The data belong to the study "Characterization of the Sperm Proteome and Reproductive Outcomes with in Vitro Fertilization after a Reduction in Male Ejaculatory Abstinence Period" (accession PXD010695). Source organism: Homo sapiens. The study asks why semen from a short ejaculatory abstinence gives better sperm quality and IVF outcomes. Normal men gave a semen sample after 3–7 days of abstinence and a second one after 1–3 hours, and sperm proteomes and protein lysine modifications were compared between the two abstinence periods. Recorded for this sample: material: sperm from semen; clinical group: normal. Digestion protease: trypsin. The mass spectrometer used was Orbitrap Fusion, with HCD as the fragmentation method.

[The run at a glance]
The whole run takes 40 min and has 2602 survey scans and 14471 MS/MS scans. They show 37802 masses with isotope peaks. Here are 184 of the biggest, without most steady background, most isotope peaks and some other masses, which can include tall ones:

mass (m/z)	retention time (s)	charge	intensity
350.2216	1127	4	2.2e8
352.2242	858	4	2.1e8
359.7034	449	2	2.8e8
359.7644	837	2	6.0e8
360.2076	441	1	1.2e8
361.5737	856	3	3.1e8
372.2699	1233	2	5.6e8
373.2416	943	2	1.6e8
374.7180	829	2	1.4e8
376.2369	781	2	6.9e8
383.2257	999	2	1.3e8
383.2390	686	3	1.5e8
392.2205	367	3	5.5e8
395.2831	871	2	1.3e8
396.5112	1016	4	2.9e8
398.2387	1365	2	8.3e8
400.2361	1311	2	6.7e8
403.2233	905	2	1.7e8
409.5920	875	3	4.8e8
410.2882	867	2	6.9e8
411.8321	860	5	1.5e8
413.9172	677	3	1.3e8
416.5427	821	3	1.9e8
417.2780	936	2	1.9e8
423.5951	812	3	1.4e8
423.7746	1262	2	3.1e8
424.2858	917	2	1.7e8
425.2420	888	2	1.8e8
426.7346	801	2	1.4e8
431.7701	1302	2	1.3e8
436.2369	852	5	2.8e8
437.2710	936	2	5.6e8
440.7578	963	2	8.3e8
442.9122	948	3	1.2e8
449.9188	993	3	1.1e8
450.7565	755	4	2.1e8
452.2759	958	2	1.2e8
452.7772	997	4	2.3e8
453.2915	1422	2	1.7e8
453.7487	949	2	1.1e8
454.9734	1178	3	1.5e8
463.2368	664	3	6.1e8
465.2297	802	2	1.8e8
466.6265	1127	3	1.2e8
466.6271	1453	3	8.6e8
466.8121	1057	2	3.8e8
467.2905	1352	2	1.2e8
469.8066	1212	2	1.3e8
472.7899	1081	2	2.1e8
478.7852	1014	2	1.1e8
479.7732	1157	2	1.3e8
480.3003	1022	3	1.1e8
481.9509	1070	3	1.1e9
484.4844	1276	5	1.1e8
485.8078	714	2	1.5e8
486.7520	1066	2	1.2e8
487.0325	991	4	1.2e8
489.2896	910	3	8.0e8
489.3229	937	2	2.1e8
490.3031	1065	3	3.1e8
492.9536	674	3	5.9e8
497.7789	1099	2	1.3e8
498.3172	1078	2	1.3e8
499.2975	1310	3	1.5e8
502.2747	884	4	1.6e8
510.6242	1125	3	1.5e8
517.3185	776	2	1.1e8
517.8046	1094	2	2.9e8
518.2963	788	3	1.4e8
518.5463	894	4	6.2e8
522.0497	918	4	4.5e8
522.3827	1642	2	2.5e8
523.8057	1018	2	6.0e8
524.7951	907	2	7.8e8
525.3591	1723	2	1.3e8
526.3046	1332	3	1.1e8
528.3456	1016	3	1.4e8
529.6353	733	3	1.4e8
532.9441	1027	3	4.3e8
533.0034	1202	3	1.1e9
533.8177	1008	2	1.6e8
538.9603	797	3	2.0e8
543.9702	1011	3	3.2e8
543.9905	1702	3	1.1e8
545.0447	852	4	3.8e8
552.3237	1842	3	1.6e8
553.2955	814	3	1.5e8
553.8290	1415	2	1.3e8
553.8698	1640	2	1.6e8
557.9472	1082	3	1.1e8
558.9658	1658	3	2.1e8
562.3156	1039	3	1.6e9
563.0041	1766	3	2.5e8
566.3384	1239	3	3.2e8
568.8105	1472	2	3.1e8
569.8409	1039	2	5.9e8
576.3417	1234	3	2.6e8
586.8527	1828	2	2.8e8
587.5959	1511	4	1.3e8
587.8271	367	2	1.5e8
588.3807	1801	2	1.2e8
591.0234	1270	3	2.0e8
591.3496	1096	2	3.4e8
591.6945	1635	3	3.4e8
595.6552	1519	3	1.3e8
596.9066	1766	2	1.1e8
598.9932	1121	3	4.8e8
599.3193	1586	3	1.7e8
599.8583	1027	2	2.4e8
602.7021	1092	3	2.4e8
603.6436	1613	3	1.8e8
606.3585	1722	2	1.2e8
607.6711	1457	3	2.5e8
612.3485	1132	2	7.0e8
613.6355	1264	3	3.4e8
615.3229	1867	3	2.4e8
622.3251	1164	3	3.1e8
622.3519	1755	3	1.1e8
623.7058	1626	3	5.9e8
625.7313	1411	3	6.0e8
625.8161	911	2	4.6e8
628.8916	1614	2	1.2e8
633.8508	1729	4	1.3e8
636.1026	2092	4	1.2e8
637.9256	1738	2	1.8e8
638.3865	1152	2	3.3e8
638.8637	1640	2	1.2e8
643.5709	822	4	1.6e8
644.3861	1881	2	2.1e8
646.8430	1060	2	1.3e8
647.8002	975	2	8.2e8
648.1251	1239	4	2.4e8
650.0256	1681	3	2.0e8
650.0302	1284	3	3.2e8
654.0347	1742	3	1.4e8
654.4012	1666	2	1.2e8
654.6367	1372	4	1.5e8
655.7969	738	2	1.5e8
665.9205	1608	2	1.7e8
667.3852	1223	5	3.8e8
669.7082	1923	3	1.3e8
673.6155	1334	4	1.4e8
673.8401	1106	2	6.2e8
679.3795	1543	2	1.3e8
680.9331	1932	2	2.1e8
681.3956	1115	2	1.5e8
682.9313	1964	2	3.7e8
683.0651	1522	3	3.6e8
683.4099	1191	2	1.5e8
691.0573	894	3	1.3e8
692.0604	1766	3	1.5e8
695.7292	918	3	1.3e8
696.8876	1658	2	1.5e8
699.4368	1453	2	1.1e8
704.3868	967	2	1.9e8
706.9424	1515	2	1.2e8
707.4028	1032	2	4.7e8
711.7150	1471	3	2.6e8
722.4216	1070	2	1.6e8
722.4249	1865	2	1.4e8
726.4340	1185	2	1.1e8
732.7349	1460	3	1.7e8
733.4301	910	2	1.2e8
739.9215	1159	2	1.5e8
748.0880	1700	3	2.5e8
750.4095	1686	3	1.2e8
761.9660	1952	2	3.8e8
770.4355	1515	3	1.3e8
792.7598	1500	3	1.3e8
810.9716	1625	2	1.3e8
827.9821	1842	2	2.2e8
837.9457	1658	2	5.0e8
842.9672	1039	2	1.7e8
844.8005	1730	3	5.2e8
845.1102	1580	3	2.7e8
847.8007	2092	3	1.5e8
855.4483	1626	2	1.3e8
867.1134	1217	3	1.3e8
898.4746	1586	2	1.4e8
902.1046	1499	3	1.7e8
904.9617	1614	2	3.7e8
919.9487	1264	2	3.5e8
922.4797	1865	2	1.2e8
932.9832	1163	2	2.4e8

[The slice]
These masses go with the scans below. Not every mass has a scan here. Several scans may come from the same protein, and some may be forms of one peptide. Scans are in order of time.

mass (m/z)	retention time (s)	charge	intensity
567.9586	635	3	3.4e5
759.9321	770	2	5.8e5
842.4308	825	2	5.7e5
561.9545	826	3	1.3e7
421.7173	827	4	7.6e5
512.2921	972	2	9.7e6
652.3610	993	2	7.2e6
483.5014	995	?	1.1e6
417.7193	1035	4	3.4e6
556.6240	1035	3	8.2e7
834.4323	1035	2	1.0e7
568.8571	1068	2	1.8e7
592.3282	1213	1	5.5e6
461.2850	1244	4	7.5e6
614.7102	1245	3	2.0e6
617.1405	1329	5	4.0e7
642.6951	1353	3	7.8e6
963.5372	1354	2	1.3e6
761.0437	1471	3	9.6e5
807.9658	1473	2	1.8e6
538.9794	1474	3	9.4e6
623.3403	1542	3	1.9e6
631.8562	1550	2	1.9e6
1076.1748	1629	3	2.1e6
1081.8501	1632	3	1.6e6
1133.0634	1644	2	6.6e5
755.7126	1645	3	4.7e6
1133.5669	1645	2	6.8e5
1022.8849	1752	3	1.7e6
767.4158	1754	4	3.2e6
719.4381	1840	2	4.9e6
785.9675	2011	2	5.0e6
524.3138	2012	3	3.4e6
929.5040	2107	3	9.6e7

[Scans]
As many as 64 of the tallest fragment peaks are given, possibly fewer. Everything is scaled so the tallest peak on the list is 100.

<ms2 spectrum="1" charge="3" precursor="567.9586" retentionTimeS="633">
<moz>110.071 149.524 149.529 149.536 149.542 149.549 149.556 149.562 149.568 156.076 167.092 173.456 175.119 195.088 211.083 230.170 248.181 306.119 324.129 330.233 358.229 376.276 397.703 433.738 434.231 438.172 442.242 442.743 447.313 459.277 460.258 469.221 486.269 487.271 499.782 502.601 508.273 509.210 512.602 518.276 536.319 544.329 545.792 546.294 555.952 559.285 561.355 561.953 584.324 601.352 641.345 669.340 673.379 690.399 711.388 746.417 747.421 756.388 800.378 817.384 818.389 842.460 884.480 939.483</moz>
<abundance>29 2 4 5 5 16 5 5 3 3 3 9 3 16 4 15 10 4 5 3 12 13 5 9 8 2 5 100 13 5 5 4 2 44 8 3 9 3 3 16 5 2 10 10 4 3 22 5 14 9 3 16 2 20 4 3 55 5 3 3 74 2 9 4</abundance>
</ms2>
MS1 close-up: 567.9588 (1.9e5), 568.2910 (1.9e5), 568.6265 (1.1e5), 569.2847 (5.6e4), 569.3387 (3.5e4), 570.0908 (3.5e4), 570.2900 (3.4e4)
Proposed peptide: no peptide assigned

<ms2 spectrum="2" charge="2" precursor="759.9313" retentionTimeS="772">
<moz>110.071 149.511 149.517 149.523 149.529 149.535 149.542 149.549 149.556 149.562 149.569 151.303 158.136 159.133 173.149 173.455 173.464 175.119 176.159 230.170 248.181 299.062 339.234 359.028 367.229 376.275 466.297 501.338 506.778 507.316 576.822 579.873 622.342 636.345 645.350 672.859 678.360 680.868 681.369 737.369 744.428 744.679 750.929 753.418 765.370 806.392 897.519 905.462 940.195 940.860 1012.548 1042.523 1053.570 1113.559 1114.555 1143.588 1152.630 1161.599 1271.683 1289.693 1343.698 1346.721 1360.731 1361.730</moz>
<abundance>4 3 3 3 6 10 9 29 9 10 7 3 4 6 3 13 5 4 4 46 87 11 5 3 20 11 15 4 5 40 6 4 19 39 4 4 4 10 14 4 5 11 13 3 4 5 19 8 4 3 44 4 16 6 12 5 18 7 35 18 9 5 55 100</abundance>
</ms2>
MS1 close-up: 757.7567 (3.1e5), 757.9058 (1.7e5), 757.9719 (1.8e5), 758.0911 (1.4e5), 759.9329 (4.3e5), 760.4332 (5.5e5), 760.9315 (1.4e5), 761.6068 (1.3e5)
Proposed peptide: not identified

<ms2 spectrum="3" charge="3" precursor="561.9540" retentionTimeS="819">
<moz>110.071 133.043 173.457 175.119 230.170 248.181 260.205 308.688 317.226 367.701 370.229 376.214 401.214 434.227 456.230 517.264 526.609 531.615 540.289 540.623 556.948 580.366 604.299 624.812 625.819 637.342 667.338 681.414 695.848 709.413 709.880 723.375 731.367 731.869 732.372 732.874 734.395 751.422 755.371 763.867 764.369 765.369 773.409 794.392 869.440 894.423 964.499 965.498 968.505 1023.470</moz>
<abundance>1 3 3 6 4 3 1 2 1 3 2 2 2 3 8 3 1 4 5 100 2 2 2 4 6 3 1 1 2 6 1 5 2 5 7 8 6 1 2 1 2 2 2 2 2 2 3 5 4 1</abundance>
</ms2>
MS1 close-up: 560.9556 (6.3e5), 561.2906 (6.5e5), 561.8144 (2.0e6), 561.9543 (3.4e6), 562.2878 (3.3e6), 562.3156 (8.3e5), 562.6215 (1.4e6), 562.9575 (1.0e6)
Proposed peptide: (+229.16)-GM(+15.99)PLEC(+57.02)PPRPER, 0.90
Peaks accounted for: precursor-CH4SO(3+) = 540.623; y7(2+) = 456.230; b5-CH4SO = 709.413; y1 = 175.119; y6-NH3 = 734.395; y10(2+) = 625.819; y4-NH3 = 540.289; cleaved tag = 230.170; y6-NH3(2+) = 367.701; b2 = 434.227; y5-NH3 = 637.342; immonium C(cam) = 133.043; b4-CH4SO = 580.366; y6(2+) = 376.214; b6-CH4SO = 869.440; b2-CH4SO = 370.229; b5 = 773.409; b11(2+) = 755.371; y3 = 401.214; y7-NH3 = 894.423; y6 = 751.422; y8-NH3 = 1023.470

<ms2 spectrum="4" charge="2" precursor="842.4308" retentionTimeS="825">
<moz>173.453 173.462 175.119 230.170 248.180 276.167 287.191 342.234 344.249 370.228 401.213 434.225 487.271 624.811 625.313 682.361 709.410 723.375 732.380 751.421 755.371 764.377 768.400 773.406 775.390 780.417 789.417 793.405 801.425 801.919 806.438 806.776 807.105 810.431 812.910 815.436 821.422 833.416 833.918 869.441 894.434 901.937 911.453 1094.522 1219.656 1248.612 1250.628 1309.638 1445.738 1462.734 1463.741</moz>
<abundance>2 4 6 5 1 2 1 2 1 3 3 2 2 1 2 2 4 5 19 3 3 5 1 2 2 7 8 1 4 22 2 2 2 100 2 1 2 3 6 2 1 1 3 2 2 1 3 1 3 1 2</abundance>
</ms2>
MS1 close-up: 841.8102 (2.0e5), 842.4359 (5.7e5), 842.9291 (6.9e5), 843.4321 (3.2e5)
The same neutral mass as scan 3, in a different charge state and at about the same time. The peaks in common include scan 3's b2, b5, b11(2+), y1, y3 and y6.
Proposed peptide: (+229.16)-GM(+15.99)PLEC(+57.02)PPRPER, 0.90
Peaks accounted for: precursor-CH4SO(2+) = 810.431; precursor-NH3(2+) = 833.918; y1 = 175.119; cleaved tag = 230.170; b5-CH4SO = 709.410; y10 = 1250.628; y7 = 911.453; b2-CH4SO = 370.228; b11(2+) = 755.371; precursor-H2O(2+) = 833.416; b11-CH4SO = 1445.738; y6 = 751.421; y3 = 401.213; b6-CH4SO = 869.441; b2 = 434.225; b5 = 773.406; b1 = 287.191

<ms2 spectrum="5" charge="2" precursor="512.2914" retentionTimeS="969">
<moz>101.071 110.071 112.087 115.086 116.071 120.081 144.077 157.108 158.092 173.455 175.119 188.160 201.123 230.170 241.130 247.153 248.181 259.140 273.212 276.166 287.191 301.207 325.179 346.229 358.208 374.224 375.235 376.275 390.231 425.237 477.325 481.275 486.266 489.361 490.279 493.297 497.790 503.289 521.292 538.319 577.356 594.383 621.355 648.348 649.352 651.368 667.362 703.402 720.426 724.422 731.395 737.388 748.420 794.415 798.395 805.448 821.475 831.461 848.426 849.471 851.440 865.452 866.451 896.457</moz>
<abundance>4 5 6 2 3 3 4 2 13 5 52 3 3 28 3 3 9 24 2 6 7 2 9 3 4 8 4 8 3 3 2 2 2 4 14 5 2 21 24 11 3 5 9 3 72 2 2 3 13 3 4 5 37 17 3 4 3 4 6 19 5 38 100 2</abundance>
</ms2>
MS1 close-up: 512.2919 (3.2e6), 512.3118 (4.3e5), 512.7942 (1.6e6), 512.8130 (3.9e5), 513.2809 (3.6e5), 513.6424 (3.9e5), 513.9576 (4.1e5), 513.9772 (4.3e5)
Proposed peptide: (+229.16)-GSFQVTR, 0.99
Peaks accounted for: b4 = 649.352; y1 = 175.119; b5 = 748.420; cleaved tag = 230.170; b3 = 521.292; y2-NH3 = 259.140; y4 = 503.289; b6 = 849.471; a5 = 720.426; y1-NH3 = 158.092; a4 = 621.355; b2 = 374.224; b1 = 287.191; immonium R-NH3 = 112.087; y2 = 276.166; y6 = 737.388; a3 = 493.297; b6-H2O = 831.461; y3-NH3 = 358.208; y3 = 375.235; immonium Q = 101.071; b5-NH3 = 731.395; a6 = 821.475; immonium F = 120.081; a2 = 346.229; int VT = 201.123; y4-NH3 = 486.266; y1-H2O = 157.108

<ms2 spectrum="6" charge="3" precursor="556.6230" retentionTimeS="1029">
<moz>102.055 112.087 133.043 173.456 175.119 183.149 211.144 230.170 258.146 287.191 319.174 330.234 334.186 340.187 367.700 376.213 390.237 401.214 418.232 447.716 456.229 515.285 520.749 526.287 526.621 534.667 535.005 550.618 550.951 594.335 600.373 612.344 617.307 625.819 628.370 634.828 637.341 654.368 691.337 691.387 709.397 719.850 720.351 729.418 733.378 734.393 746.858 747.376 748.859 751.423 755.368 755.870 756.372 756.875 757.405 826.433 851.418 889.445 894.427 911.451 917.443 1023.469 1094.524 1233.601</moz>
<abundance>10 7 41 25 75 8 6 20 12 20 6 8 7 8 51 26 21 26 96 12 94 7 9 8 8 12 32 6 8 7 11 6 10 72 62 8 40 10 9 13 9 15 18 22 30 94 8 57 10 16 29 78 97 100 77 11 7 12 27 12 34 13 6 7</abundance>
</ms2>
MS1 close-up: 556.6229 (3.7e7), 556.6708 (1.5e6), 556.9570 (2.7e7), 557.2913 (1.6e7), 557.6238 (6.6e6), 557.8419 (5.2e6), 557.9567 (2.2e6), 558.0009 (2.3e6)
Relative to scan 3, this peptide measures about 15.99 Da lighter. Recurring here: that scan's y1, y3, y6, y6(2+), y7(2+) and y10(2+). Moved by the same mass, divided by the ion's charge: that scan's b2 to 418.232, b5 to 757.405, b11(2+) to 747.376.
Proposed peptide: (+229.16)-GMPLEC(+57.02)PPRPER, 0.99
Peaks accounted for: b2 = 418.232; y7(2+) = 456.229; y6-NH3 = 734.393; b5 = 757.405; y1 = 175.119; y10(2+) = 625.819; b4 = 628.370; b11(2+) = 747.376; y6-NH3(2+) = 367.700; immonium C(cam) = 133.043; y5-NH3 = 637.341; b6 = 917.443; y7-NH3 = 894.427; y6(2+) = 376.213; y3 = 401.214; a5 = 729.418; a2 = 390.237; cleaved tag = 230.170; b1 = 287.191; y6 = 751.423; y8-NH3 = 1023.469; a6 = 889.445; y7-NH3(2+) = 447.716; y7 = 911.451; a4 = 600.373; y10-NH3(2+) = 617.307; immonium E = 102.055; y5 = 654.368; y11(2+) = 691.337; y8(2+) = 520.749; int PL-CO = 183.149; precursor-NH3(3+) = 550.951; int PLE = 340.187; immonium R-NH3 = 112.087; b3 = 515.285; y10-NH3 = 1233.601; precursor-H2O(3+) = 550.618; int PL = 211.144; y5-NH3(2+) = 319.174

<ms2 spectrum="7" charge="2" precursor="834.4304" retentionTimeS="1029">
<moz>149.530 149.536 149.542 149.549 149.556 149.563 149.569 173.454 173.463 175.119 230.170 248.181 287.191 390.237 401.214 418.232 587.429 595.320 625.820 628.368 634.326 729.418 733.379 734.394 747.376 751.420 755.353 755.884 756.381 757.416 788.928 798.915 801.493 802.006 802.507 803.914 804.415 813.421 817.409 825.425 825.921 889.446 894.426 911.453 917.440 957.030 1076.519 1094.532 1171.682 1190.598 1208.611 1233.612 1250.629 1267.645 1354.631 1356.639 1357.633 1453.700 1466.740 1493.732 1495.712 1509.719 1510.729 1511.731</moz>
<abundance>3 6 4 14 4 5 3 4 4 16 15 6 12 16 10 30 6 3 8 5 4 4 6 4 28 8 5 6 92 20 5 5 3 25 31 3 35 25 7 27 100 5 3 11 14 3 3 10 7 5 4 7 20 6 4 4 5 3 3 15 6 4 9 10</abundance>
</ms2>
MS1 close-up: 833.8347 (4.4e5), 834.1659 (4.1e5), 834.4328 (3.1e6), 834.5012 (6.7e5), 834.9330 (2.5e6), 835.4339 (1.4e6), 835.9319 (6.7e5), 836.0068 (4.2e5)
Same neutral mass as scan 6, at another charge and at about the same time. The peaks in common include that scan's b5, b6, b11(2+), y1, y3, y6, y7 and y10(2+).
Proposed peptide: (+229.16)-GMPLEC(+57.02)PPRPER, 0.99
Peaks accounted for: precursor-NH3(2+) = 825.921; b2 = 418.232; b11(2+) = 747.376; precursor-H2O(2+) = 825.425; b5 = 757.416; y10 = 1250.629; y1 = 175.119; a2 = 390.237; cleaved tag = 230.170; b11 = 1493.732; b6 = 917.440; b1 = 287.191; y7 = 911.453; y3 = 401.214; y6 = 751.420; y10(2+) = 625.820; y10-NH3 = 1233.612; b9 = 1267.645; a6 = 889.446; b4 = 628.368; y6-NH3 = 734.394; b9(2+) = 634.326; a5 = 729.418; y7-NH3 = 894.426

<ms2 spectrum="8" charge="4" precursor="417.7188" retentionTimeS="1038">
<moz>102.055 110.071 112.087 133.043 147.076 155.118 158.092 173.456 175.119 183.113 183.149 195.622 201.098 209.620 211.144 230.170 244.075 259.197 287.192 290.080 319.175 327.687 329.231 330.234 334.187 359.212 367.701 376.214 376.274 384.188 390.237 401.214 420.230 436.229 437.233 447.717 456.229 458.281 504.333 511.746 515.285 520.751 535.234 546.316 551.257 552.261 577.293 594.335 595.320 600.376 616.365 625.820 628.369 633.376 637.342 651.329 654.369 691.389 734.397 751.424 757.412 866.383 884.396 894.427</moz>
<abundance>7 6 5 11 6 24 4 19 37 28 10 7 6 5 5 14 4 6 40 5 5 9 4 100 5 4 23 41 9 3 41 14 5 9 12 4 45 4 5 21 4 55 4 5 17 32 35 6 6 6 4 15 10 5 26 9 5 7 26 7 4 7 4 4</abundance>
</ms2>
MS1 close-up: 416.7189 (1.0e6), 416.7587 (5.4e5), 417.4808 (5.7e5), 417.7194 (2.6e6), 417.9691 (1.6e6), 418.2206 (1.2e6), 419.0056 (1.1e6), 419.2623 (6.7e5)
The same neutral mass as scan 7, in a different charge state and at about the same time. The peaks in common include that scan's b1, b4, b5, y1, y3, y6 and y10(2+).
Proposed peptide: (+229.16)-GMPLEC(+57.02)PPRPER, 0.99
Peaks accounted for: y8(2+) = 520.751; y7(2+) = 456.229; a2 = 390.237; y6(2+) = 376.214; b1 = 287.192; y1 = 175.119; y9(2+) = 577.293; y5-NH3 = 637.342; y6-NH3 = 734.397; y6-NH3(2+) = 367.701; y8-H2O(2+) = 511.746; y10(2+) = 625.820; y3 = 401.214; cleaved tag = 230.170; immonium C(cam) = 133.043; b4 = 628.369; int PL-CO = 183.149; y5(2+) = 327.687; y6 = 751.424; immonium E = 102.055; a1 = 259.197; a4 = 600.376; int EC(+57.02) = 290.080; immonium R-NH3 = 112.087; y5-NH3(2+) = 319.175; int PL = 211.144; y5 = 654.369; b5 = 757.412; b3 = 515.285; y7-NH3(2+) = 447.717; y1-NH3 = 158.092; y7-NH3 = 894.427; y3-NH3 = 384.188

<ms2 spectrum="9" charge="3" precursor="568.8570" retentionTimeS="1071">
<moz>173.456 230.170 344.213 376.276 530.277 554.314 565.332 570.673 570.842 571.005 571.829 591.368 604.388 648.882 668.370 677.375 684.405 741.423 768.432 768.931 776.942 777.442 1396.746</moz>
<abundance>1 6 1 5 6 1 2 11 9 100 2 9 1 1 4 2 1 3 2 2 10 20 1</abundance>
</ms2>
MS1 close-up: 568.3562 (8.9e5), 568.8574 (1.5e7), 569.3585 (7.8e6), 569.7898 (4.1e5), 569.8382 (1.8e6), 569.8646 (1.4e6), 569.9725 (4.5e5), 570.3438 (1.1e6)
Proposed peptide: no reliable match

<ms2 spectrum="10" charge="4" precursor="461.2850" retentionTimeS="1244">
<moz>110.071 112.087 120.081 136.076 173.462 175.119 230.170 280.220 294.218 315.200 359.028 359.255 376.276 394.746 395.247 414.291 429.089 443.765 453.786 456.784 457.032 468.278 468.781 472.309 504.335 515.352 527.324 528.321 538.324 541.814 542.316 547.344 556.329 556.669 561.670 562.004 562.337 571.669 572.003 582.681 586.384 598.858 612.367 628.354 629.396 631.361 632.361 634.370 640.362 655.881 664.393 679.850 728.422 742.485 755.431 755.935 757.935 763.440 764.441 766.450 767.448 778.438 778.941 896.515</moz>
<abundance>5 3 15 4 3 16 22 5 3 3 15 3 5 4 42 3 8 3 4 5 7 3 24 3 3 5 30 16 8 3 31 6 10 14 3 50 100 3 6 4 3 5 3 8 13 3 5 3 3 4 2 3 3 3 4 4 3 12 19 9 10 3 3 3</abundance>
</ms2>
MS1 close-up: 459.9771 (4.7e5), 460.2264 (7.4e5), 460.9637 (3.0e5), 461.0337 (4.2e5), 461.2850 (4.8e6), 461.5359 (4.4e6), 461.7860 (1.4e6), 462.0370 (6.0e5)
Proposed peptide: (+229.16)-K(+229.16)SDFFINK(+229.16)R, 0.99
Peaks accounted for: b3(2+) = 395.247; b5(2+) = 542.316; y6(2+) = 527.324; b4(2+) = 468.781; cleaved tag = 230.170; y1 = 175.119; immonium F = 120.081; b8(3+) = 556.669; y3-NH3 = 629.396; y8(2+) = 628.354; precursor-NH3(4+) = 457.032; b6(2+) = 598.858; y2-NH3 = 515.352; precursor-H2O(4+) = 456.784; y5(2+) = 453.786; b7(2+) = 655.881; b1(2+) = 294.218; y3-NH3(2+) = 315.200; immonium R-NH3 = 112.087

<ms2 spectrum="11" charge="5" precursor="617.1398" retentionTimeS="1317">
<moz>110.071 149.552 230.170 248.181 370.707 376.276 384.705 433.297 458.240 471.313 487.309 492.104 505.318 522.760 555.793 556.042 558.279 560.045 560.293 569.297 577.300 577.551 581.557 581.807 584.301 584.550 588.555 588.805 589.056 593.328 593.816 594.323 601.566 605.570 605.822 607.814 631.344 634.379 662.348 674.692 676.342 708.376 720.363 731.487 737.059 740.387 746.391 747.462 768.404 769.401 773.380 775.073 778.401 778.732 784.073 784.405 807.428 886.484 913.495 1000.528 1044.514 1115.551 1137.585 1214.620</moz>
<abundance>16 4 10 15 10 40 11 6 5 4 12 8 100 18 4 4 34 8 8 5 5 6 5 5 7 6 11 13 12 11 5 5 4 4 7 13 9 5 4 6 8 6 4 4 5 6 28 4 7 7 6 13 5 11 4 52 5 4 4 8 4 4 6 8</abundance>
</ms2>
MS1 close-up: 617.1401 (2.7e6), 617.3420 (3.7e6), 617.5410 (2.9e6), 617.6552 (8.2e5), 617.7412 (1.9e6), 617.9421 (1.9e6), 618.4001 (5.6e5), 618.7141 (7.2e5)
Proposed peptide: not identified

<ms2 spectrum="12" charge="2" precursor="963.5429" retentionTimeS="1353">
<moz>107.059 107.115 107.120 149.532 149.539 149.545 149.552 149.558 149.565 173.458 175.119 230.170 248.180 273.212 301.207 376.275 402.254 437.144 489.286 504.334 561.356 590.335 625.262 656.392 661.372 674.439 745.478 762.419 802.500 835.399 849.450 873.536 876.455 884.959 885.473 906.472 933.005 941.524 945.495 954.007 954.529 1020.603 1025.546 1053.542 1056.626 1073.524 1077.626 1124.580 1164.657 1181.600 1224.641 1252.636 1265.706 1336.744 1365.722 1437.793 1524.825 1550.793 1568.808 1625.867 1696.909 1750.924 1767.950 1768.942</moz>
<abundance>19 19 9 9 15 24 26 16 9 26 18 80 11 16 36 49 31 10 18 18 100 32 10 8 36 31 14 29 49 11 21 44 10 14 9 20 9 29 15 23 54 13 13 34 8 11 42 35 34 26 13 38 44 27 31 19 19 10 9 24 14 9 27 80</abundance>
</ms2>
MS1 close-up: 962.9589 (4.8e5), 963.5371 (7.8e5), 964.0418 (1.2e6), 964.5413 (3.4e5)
Proposed peptide: (+229.16)-ATSTATSGFAGAIGQK(+229.16), 0.90
Peaks accounted for: y3 = 561.356; cleaved tag = 230.170; precursor-H2O(2+) = 954.529; y6 = 802.500; y1 = 376.275; y7 = 873.536; y11 = 1265.706; y9 = 1077.626; b12 = 1252.636; b5 = 661.372; b1 = 301.207; b10 = 1124.580; b9 = 1053.542; y10 = 1164.657; b4 = 590.335; b13 = 1365.722; b2 = 402.254; y4 = 674.439; b6 = 762.419; y12 = 1336.744; b11 = 1181.600; y15 = 1625.867; b7 = 849.450; b8 = 906.472; y14 = 1524.825; y13 = 1437.793; b3 = 489.286; y2 = 504.334; a1 = 273.212; y5 = 745.478; a9 = 1025.546; y8 = 1020.603; a12 = 1224.641; b15 = 1550.793

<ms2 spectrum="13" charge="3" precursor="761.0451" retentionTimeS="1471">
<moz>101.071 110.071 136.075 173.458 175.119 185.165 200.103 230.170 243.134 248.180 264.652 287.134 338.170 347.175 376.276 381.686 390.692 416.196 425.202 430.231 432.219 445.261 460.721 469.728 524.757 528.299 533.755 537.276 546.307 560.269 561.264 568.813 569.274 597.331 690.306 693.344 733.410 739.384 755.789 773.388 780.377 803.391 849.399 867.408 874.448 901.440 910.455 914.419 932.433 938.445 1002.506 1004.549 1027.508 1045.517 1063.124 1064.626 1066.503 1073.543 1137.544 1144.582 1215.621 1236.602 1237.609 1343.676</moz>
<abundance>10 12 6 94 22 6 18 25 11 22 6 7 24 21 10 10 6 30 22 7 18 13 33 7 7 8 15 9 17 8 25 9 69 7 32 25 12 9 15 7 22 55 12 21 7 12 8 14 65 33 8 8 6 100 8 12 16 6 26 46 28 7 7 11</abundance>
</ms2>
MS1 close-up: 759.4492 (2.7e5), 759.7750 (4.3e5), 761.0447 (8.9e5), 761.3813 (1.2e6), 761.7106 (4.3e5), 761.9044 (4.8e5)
Proposed peptide: (+229.16)-SQTM(+15.99)SSAQAVLELEEQER, 0.99
Peaks accounted for: y8 = 1045.517; y7 = 932.433; y6 = 803.391; y9 = 1144.582; b7 = 938.445; y5 = 690.306; y10 = 1215.621; b9 = 1137.544; y4 = 561.264; b4 = 693.344; cleaved tag = 230.170; y1 = 175.119; b5 = 780.377; b6 = 867.408; int AQ = 200.103; y3 = 432.219; b3 = 546.307; b8 = 1066.503; y7-H2O = 914.419; b2 = 445.261; b6-H2O = 849.399; int LE = 243.134; y11 = 1343.676; immonium Q = 101.071; b8-CH4SO = 1002.506; b3-H2O = 528.299; a7 = 910.455; y2-NH3 = 287.134; b7-CH4SO = 874.448; b10 M+1 = 1237.609; b10 = 1236.602; y8-H2O = 1027.508; b9-CH4SO = 1073.543

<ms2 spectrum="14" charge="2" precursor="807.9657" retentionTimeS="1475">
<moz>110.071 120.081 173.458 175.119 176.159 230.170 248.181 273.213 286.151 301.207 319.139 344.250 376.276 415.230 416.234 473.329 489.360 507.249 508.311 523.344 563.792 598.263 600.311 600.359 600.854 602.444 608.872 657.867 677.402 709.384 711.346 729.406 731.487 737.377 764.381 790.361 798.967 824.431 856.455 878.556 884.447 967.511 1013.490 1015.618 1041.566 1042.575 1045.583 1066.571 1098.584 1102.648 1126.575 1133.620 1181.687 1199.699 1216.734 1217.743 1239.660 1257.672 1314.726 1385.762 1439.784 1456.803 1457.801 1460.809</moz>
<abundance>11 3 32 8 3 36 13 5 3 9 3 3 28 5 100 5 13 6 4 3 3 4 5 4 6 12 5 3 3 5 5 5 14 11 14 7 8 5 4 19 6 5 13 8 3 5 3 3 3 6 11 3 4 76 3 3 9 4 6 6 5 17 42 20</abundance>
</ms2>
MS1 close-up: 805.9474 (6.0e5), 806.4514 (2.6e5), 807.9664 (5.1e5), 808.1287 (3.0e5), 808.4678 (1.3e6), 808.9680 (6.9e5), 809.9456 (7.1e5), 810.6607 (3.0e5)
Proposed peptide: (+229.16)-ADPSHFELLK(+229.16), 0.99
Peaks accounted for: b2 = 416.234; y8 = 1199.699; cleaved tag = 230.170; y1 = 376.276; y5 = 878.556; y4 = 731.487; b7 = 1013.490; y2 = 489.360; y3 = 602.444; immonium H = 110.071; b5 = 737.377; b8 = 1126.575; b1 = 301.207; b9 = 1239.660; y6 = 1015.618; precursor-H2O(2+) = 798.967; y9 = 1314.726; b6 = 884.447; y7 = 1102.648; b7(2+) = 507.249; a1 = 273.213; a5 = 709.384; int PSHFEL = 711.346; int PSHFE = 598.263; y6(2+) = 508.311; y8-H2O = 1181.687; y8(2+) = 600.359; a6 = 856.455; y9(2+) = 657.867; immonium F = 120.081; b8(2+) = 563.792; a8 = 1098.584

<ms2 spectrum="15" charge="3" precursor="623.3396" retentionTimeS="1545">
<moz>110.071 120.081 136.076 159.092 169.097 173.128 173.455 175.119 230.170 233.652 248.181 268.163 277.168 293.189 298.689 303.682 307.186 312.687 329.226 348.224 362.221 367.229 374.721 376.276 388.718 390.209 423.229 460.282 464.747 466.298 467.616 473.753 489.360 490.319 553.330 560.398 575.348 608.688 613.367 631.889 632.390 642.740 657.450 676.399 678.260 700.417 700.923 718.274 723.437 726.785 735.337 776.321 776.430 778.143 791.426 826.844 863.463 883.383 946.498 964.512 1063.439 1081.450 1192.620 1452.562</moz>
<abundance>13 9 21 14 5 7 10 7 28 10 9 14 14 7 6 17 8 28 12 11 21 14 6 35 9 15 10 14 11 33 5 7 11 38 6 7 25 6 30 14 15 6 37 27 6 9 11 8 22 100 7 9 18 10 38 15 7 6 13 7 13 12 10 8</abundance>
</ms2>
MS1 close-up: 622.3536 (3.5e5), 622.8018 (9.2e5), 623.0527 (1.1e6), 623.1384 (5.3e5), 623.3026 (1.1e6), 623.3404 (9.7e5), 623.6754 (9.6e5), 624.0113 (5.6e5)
Proposed peptide: (+229.16)-HVFYSTIDWNK(+229.16), 0.99
Peaks accounted for: y4 = 791.426; y2 = 490.319; y1 = 376.276; b2 = 466.298; b3 = 613.367; cleaved tag = 230.170; y3 = 676.399; immonium Y = 136.076; b4 = 776.430; immonium W = 159.092; b1 = 367.229; b6-H2O = 946.498; immonium H = 110.071; b5-H2O(2+) = 423.229; b8 = 1192.620; b2(2+) = 233.652; b4(2+) = 388.718; immonium F = 120.081; b3(2+) = 307.186; b6 = 964.512; b6-H2O(2+) = 473.753; b5 = 863.463

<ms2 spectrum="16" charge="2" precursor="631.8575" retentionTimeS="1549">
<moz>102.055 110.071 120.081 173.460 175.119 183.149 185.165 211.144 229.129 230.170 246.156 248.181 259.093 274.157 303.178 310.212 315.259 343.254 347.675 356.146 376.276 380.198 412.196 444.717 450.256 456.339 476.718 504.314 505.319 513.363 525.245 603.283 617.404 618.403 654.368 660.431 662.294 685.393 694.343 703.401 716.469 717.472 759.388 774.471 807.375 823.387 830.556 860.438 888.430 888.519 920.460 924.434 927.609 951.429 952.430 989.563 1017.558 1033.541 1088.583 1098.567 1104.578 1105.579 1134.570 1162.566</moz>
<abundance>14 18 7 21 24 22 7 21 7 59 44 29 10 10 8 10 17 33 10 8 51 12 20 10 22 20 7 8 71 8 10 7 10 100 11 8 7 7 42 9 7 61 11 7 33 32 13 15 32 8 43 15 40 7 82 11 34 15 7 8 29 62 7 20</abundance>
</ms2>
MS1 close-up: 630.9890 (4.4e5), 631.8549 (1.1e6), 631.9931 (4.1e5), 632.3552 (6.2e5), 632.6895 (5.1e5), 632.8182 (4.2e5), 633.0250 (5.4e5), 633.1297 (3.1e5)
Proposed peptide: (+229.16)-LLGFGGGGEAR, 0.99
Peaks accounted for: cleaved tag = 230.170; y2 = 246.156; y10 = 920.460; b9 = 1017.558; y9 = 807.375; b1 = 343.254; y1 = 175.119; b2 = 456.339; a1 = 315.259; immonium E = 102.055; a9 = 989.563; b8 = 888.519; b3 = 513.363; b4 = 660.431; y7 = 603.283; y2-NH3 = 229.129; immonium F = 120.081; b6 = 774.471

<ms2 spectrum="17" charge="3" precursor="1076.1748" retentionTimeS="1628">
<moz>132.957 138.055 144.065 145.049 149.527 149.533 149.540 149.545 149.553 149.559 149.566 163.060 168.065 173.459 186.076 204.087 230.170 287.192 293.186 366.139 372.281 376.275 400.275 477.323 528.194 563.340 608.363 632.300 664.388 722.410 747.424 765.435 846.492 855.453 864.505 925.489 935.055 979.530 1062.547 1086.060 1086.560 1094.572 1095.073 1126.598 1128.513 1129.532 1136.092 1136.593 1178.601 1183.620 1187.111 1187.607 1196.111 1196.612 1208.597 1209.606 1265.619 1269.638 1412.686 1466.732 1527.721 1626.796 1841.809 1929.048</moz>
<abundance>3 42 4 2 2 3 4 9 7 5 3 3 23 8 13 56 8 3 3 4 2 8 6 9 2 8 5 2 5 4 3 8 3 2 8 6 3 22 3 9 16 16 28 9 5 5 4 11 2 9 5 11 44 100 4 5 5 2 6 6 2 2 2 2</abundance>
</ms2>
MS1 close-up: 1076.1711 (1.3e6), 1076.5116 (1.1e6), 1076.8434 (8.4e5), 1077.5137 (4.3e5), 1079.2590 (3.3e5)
Proposed peptide: (+229.16)-GLYTTVDFGPADNMTK(+229.16) with an N-glycan of about 1038 Da, composition not settled, 0.90
Peaks accounted for: Y1(2+) M+1 = 1196.612; HexNAc oxonium = 204.087; Y1(2+) = 1196.111; HexNAc fragment oxonium = 138.055; Y0(2+) M+1 = 1095.073; HexNAc-2H2O oxonium = 168.065; b7 = 979.530; Y0(2+) = 1094.572; HexNAc-H2O oxonium = 186.076; y2 = 477.323; b9 = 1183.620; b8 = 1126.598; y1 = 376.275; cleaved tag = 230.170; b3 = 563.340; b6 = 864.505; b5 = 765.435; b12 = 1466.732; b2 = 400.275; b4 = 664.388; y9 = 1209.606; y3 = 608.363; HexHexNAc oxonium = 366.139; HexNAc fragment oxonium = 144.065; y4 = 722.410; b1 = 287.192; y8 = 1062.547; b6-H2O = 846.492; b5-H2O = 747.424; a2 = 372.281; Hex2HexNAc oxonium = 528.194

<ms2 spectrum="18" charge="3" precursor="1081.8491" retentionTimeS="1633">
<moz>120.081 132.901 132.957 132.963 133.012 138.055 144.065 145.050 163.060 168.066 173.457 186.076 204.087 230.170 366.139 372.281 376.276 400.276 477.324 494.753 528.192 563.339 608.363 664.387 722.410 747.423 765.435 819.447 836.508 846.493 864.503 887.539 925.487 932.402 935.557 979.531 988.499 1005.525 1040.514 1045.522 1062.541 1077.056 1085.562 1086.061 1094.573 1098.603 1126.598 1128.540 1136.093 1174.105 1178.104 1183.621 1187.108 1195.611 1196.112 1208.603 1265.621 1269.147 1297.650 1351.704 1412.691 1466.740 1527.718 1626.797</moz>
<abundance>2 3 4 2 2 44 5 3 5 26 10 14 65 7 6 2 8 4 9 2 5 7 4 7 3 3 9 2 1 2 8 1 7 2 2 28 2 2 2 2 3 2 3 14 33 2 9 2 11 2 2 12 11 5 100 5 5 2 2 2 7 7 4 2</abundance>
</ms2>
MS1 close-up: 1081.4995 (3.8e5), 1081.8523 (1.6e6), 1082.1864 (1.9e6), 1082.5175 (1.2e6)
Proposed peptide: (+229.16)-GLYTTVDFGPADNMTK(+229.16) plus an N-glycan near 1054 Da; its composition is open, taking the precursor as the M+1 isotope peak, 0.90
Peaks accounted for: Y1(2+) = 1196.112; HexNAc oxonium = 204.087; HexNAc fragment oxonium = 138.055; Y0(2+) = 1094.573; b7 = 979.531; HexNAc-2H2O oxonium = 168.066; HexNAc-H2O oxonium = 186.076; b9 = 1183.621; y2 = 477.324; b5 = 765.435; b8 = 1126.598; b6 = 864.503; y1 = 376.276; b12 = 1466.740; b3 = 563.339; cleaved tag = 230.170; b4 = 664.387; HexHexNAc oxonium = 366.139; HexNAc fragment oxonium = 144.065; Hex2HexNAc oxonium = 528.192; y3 = 608.363; b2 = 400.276; y4 = 722.410; y8 = 1062.541; b5-H2O = 747.423; immonium F = 120.081; y7 = 1005.525; Y2(2+) = 1297.650; y7-NH3(2+) = 494.753; a2 = 372.281; y7-NH3 = 988.499; b6-H2O = 846.493; y8-NH3 = 1045.522; a8 = 1098.603; b11 = 1351.704; a6 = 836.508

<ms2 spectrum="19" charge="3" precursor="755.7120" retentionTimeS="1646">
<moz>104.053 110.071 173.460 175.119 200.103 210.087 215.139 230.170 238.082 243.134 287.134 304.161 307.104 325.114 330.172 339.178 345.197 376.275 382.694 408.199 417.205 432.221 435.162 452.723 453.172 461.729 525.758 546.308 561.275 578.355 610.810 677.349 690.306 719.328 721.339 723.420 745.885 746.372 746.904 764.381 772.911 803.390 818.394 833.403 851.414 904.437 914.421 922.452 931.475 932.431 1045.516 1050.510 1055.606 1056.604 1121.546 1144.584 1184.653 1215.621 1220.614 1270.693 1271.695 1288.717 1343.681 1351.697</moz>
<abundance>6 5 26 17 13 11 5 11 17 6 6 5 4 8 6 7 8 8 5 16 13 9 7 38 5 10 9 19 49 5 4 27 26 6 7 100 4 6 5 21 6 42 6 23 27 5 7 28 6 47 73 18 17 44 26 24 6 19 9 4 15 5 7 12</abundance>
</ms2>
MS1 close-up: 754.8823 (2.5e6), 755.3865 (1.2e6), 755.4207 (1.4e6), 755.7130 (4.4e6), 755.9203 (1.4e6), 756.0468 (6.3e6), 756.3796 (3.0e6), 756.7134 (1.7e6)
Against scan 13, the neutral mass is about 16.00 Da lighter. Recurring here: that scan's y3, y5, y6, y7, y8, y9, y10 and y11. Shifted by that mass: that scan's b4 to 677.349, b5 to 764.381, b6 to 851.414, b7 to 922.452, b8 to 1050.510.
Proposed peptide: (+229.16)-SQTMSSAQAVLELEEQER, 0.99
Peaks accounted for: y8 = 1045.516; y7 = 932.431; y6 = 803.390; b7 = 922.452; b6 = 851.414; b4 = 677.349; y5 = 690.306; b9 = 1121.546; y9 = 1144.584; b6-H2O = 833.403; b5 = 764.381; y10 = 1215.621; b3 = 546.308; b8 = 1050.510; y1 = 175.119; int AQ = 200.103; cleaved tag = 230.170; y3 = 432.221; b10 = 1220.614; y7-H2O = 914.421; y11 = 1343.681; int LE = 243.134; b5-H2O = 746.372; immonium M = 104.053; y2-NH3 = 287.134; b7-H2O = 904.437; int LE-CO = 215.139; y2 = 304.161

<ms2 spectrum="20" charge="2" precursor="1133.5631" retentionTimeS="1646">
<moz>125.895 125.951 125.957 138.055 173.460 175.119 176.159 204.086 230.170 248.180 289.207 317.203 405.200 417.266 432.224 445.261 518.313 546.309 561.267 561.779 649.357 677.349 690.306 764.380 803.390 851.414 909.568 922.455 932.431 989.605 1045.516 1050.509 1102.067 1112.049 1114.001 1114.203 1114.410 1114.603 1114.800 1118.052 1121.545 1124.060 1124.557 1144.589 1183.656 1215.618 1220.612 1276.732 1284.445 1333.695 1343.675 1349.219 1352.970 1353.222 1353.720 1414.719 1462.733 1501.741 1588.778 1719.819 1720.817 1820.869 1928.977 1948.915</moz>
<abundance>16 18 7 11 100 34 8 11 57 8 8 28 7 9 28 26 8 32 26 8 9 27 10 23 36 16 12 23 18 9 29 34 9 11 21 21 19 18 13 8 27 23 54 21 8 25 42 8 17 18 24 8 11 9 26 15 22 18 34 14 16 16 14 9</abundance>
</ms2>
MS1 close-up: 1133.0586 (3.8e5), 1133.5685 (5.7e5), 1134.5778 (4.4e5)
Proposed peptide: (+229.16)-SQTMSSAQAVLELEEQER with an M+1 precursor, 0.99
Peaks accounted for: cleaved tag = 230.170; precursor-NH3(2+) = 1124.557; b10 = 1220.612; y6 = 803.390; y14 = 1588.778; y1 = 175.119; b8 = 1050.509; b3 = 546.309; y8 = 1045.516; b1 = 317.203; y3 = 432.224; b4 = 677.349; b9 = 1121.545; b2 = 445.261; y4 = 561.267; y10 = 1215.618; y11 = 1343.675; b5 = 764.380; precursor-H2O(2+) = 1124.060; b7 = 922.455; b12 = 1462.733; y9 = 1144.589; b11 = 1333.695; y13 = 1501.741; y7 = 932.431; y16 = 1820.869; y15 M+1 = 1720.817; b6 = 851.414; y12 = 1414.719; y15 = 1719.819; y5 = 690.306; y17 = 1948.915; a2 = 417.266; a4 = 649.357; a1 = 289.207; a3 = 518.313

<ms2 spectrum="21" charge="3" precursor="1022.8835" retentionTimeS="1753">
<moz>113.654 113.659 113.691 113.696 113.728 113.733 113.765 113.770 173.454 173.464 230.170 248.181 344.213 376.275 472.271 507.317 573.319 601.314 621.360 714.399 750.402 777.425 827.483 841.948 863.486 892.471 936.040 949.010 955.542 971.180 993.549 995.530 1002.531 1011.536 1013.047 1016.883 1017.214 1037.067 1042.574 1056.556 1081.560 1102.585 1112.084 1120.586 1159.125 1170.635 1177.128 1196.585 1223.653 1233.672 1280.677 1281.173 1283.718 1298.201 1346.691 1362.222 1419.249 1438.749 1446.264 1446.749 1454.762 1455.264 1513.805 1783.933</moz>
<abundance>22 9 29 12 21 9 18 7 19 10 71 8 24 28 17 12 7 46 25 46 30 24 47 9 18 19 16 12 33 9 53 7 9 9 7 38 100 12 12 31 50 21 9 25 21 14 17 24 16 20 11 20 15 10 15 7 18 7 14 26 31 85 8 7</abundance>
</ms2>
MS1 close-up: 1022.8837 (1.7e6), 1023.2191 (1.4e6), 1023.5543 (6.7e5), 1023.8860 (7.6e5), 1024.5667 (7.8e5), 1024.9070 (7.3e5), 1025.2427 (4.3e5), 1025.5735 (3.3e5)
Proposed peptide: (+229.16)-NQELLQSQLTEK(+229.16)DSMIENMK(+229.16), 0.99
Peaks accounted for: precursor-NH3(3+) = 1017.214; cleaved tag = 230.170; b13(2+) = 993.549; y7 = 1081.560; b5 = 827.483; b3 = 601.314; b4 = 714.399; precursor-H2O(3+) = 1016.883; b6 = 955.542; y14(2+) = 1056.556; y4 = 750.402; y1 = 376.275; y15(2+) = 1120.586; y3 = 621.360; y9(2+) = 777.425; y8 = 1196.585; b1 = 344.213; b16(2+) = 1159.125; b15(2+) = 1102.585; b18(2+) M+1 = 1281.173; y17(2+) = 1233.672; y11(2+) = 892.471; y5 = 863.486; y16(2+) = 1177.128; b2 = 472.271; b17(2+) = 1223.653; b12(2+) = 936.040; b9 = 1283.718; b8 = 1170.635; b14(2+) = 1037.067; y12(2+) = 949.010; y2 = 507.317; b7 = 1042.574; b18(2+) = 1280.677; y18(2+) = 1298.201; y10(2+) = 841.948; y15-NH3(2+) = 1112.084; b11 = 1513.805; y19(2+) = 1362.222; a3 = 573.319; y13(2+) = 1013.047; y11 = 1783.933

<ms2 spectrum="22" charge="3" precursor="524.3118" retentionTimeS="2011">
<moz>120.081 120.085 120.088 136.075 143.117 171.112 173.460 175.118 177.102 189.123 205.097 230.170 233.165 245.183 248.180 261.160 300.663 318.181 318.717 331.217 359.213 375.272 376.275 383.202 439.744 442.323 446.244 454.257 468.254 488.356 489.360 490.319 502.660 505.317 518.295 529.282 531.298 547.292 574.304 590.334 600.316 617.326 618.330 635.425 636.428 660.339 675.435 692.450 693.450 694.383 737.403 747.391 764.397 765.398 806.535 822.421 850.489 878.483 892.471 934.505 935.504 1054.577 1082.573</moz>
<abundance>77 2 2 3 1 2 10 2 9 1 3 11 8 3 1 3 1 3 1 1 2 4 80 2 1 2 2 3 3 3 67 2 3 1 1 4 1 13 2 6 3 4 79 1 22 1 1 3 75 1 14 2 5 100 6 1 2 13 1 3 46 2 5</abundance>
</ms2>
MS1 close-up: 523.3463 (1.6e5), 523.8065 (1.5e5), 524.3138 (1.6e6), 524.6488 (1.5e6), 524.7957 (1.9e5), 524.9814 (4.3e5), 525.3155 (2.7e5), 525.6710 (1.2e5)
Proposed peptide: (+229.16)-ESTAFLGFLK(+229.16), 0.99
Peaks accounted for: b5 = 765.398; y1 = 376.275; b4 = 618.330; immonium F = 120.081; y4 = 693.450; y2 = 489.360; b7 = 935.504; y3 = 636.428; a5 = 737.403; b6 = 878.483; b3 = 547.292; cleaved tag = 230.170; int GF-CO = 177.102; int FL-CO = 233.165; y5 = 806.535; a4 = 590.334; b8 = 1082.573; b3-H2O = 529.282; int FLG = 318.181; int FL = 261.160; b4-H2O = 600.316; int GF = 205.097; y2(2+) = 245.183; b1 = 359.213; b2 = 446.244; int LG = 171.112; a8 = 1054.577; a6 = 850.489; b5-H2O = 747.391; y4-H2O = 675.435; y3(2+) = 318.717; int LG-CO = 143.117; a1 = 331.217

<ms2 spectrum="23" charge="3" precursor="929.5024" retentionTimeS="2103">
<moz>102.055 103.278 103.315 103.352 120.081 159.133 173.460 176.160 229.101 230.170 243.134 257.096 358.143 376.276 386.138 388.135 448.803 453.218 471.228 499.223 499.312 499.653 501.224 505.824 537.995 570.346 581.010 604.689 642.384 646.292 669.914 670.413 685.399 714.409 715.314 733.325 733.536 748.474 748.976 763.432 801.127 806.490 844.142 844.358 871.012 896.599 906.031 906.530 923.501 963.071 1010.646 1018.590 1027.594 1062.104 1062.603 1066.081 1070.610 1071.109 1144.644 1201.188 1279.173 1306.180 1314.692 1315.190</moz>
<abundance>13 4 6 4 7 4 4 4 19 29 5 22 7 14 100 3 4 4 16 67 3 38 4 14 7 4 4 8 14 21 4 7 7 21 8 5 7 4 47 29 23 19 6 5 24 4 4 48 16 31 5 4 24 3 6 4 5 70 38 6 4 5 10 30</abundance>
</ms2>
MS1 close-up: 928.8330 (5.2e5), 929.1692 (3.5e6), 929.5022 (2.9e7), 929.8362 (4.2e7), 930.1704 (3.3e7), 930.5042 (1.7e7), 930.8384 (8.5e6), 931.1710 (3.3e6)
Proposed peptide: no reliable match

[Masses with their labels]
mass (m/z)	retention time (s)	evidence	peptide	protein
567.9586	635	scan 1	unknown	-
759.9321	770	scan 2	unknown	-
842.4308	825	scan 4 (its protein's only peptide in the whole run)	(+229.16)-GM(+15.99)PLEC(+57.02)PPRPER	SPMIP6 (rests on one peptide)
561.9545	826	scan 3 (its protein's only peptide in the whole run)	(+229.16)-GM(+15.99)PLEC(+57.02)PPRPER	SPMIP6 (rests on one peptide)
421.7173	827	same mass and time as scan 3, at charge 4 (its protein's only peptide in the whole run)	(+229.16)-GM(+15.99)PLEC(+57.02)PPRPER	SPMIP6 (rests on one peptide)
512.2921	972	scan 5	(+229.16)-GSFQVTR	HSD17B4
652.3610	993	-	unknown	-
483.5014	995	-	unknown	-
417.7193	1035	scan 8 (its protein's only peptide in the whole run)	(+229.16)-GMPLEC(+57.02)PPRPER	SPMIP6 (rests on one peptide)
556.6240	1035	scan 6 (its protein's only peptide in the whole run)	(+229.16)-GMPLEC(+57.02)PPRPER	SPMIP6 (rests on one peptide)
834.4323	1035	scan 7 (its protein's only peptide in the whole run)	(+229.16)-GMPLEC(+57.02)PPRPER	SPMIP6 (rests on one peptide)
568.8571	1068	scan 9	unknown	-
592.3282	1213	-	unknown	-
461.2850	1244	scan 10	(+229.16)-K(+229.16)SDFFINK(+229.16)R	HERC4
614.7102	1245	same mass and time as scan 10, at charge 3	(+229.16)-K(+229.16)SDFFINK(+229.16)R	HERC4
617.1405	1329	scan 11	unknown	-
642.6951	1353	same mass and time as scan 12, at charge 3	(+229.16)-ATSTATSGFAGAIGQK(+229.16)	HSD17B4
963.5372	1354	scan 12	(+229.16)-ATSTATSGFAGAIGQK(+229.16)	HSD17B4
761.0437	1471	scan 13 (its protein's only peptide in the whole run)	(+229.16)-SQTM(+15.99)SSAQAVLELEEQER	RIBC1 (rests on one peptide)
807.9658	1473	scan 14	(+229.16)-ADPSHFELLK(+229.16)	RPS6KA1
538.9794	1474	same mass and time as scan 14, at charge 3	(+229.16)-ADPSHFELLK(+229.16)	RPS6KA1
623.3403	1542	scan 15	(+229.16)-HVFYSTIDWNK(+229.16)	RPS6KA1
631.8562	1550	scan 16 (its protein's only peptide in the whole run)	(+229.16)-LLGFGGGGEAR	OXR1 (rests on one peptide)
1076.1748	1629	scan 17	(+229.16)-GLYTTVDFGPADNMTK(+229.16) with an N-glycan of about 1038 Da, composition not settled	GLB1L
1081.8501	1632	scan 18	(+229.16)-GLYTTVDFGPADNMTK(+229.16), glycosylated (about 1054 Da of glycan, composition uncertain), taking the precursor as the M+1 isotope peak	GLB1L
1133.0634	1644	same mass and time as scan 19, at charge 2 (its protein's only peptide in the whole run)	(+229.16)-SQTMSSAQAVLELEEQER	RIBC1 (rests on one peptide)
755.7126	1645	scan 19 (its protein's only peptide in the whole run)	(+229.16)-SQTMSSAQAVLELEEQER	RIBC1 (rests on one peptide)
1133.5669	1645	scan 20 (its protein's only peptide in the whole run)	(+229.16)-SQTMSSAQAVLELEEQER with an M+1 precursor	RIBC1 (rests on one peptide)
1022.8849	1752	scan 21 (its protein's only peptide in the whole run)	(+229.16)-NQELLQSQLTEK(+229.16)DSMIENMK(+229.16)	USO1 (rests on one peptide)
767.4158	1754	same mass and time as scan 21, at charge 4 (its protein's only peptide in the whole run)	(+229.16)-NQELLQSQLTEK(+229.16)DSMIENMK(+229.16)	USO1 (rests on one peptide)
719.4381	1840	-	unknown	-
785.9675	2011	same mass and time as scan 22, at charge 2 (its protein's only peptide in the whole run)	(+229.16)-ESTAFLGFLK(+229.16)	ATG9A (rests on one peptide)
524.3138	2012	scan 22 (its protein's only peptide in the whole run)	(+229.16)-ESTAFLGFLK(+229.16)	ATG9A (rests on one peptide)
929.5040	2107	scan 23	unknown	-

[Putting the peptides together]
- Scans 5 and 12: 2 peptides of Peroxisomal multifunctional enzyme type 2 (HSD17B4, P51659). These scans cover residues 126-132 and 316-331 of its 736 residues.
- Scans 14 and 15: 2 peptides of Ribosomal protein S6 kinase alpha-1 (RPS6KA1, Q15418). These scans cover residues 57-66 and 318-328 of its 735 residues.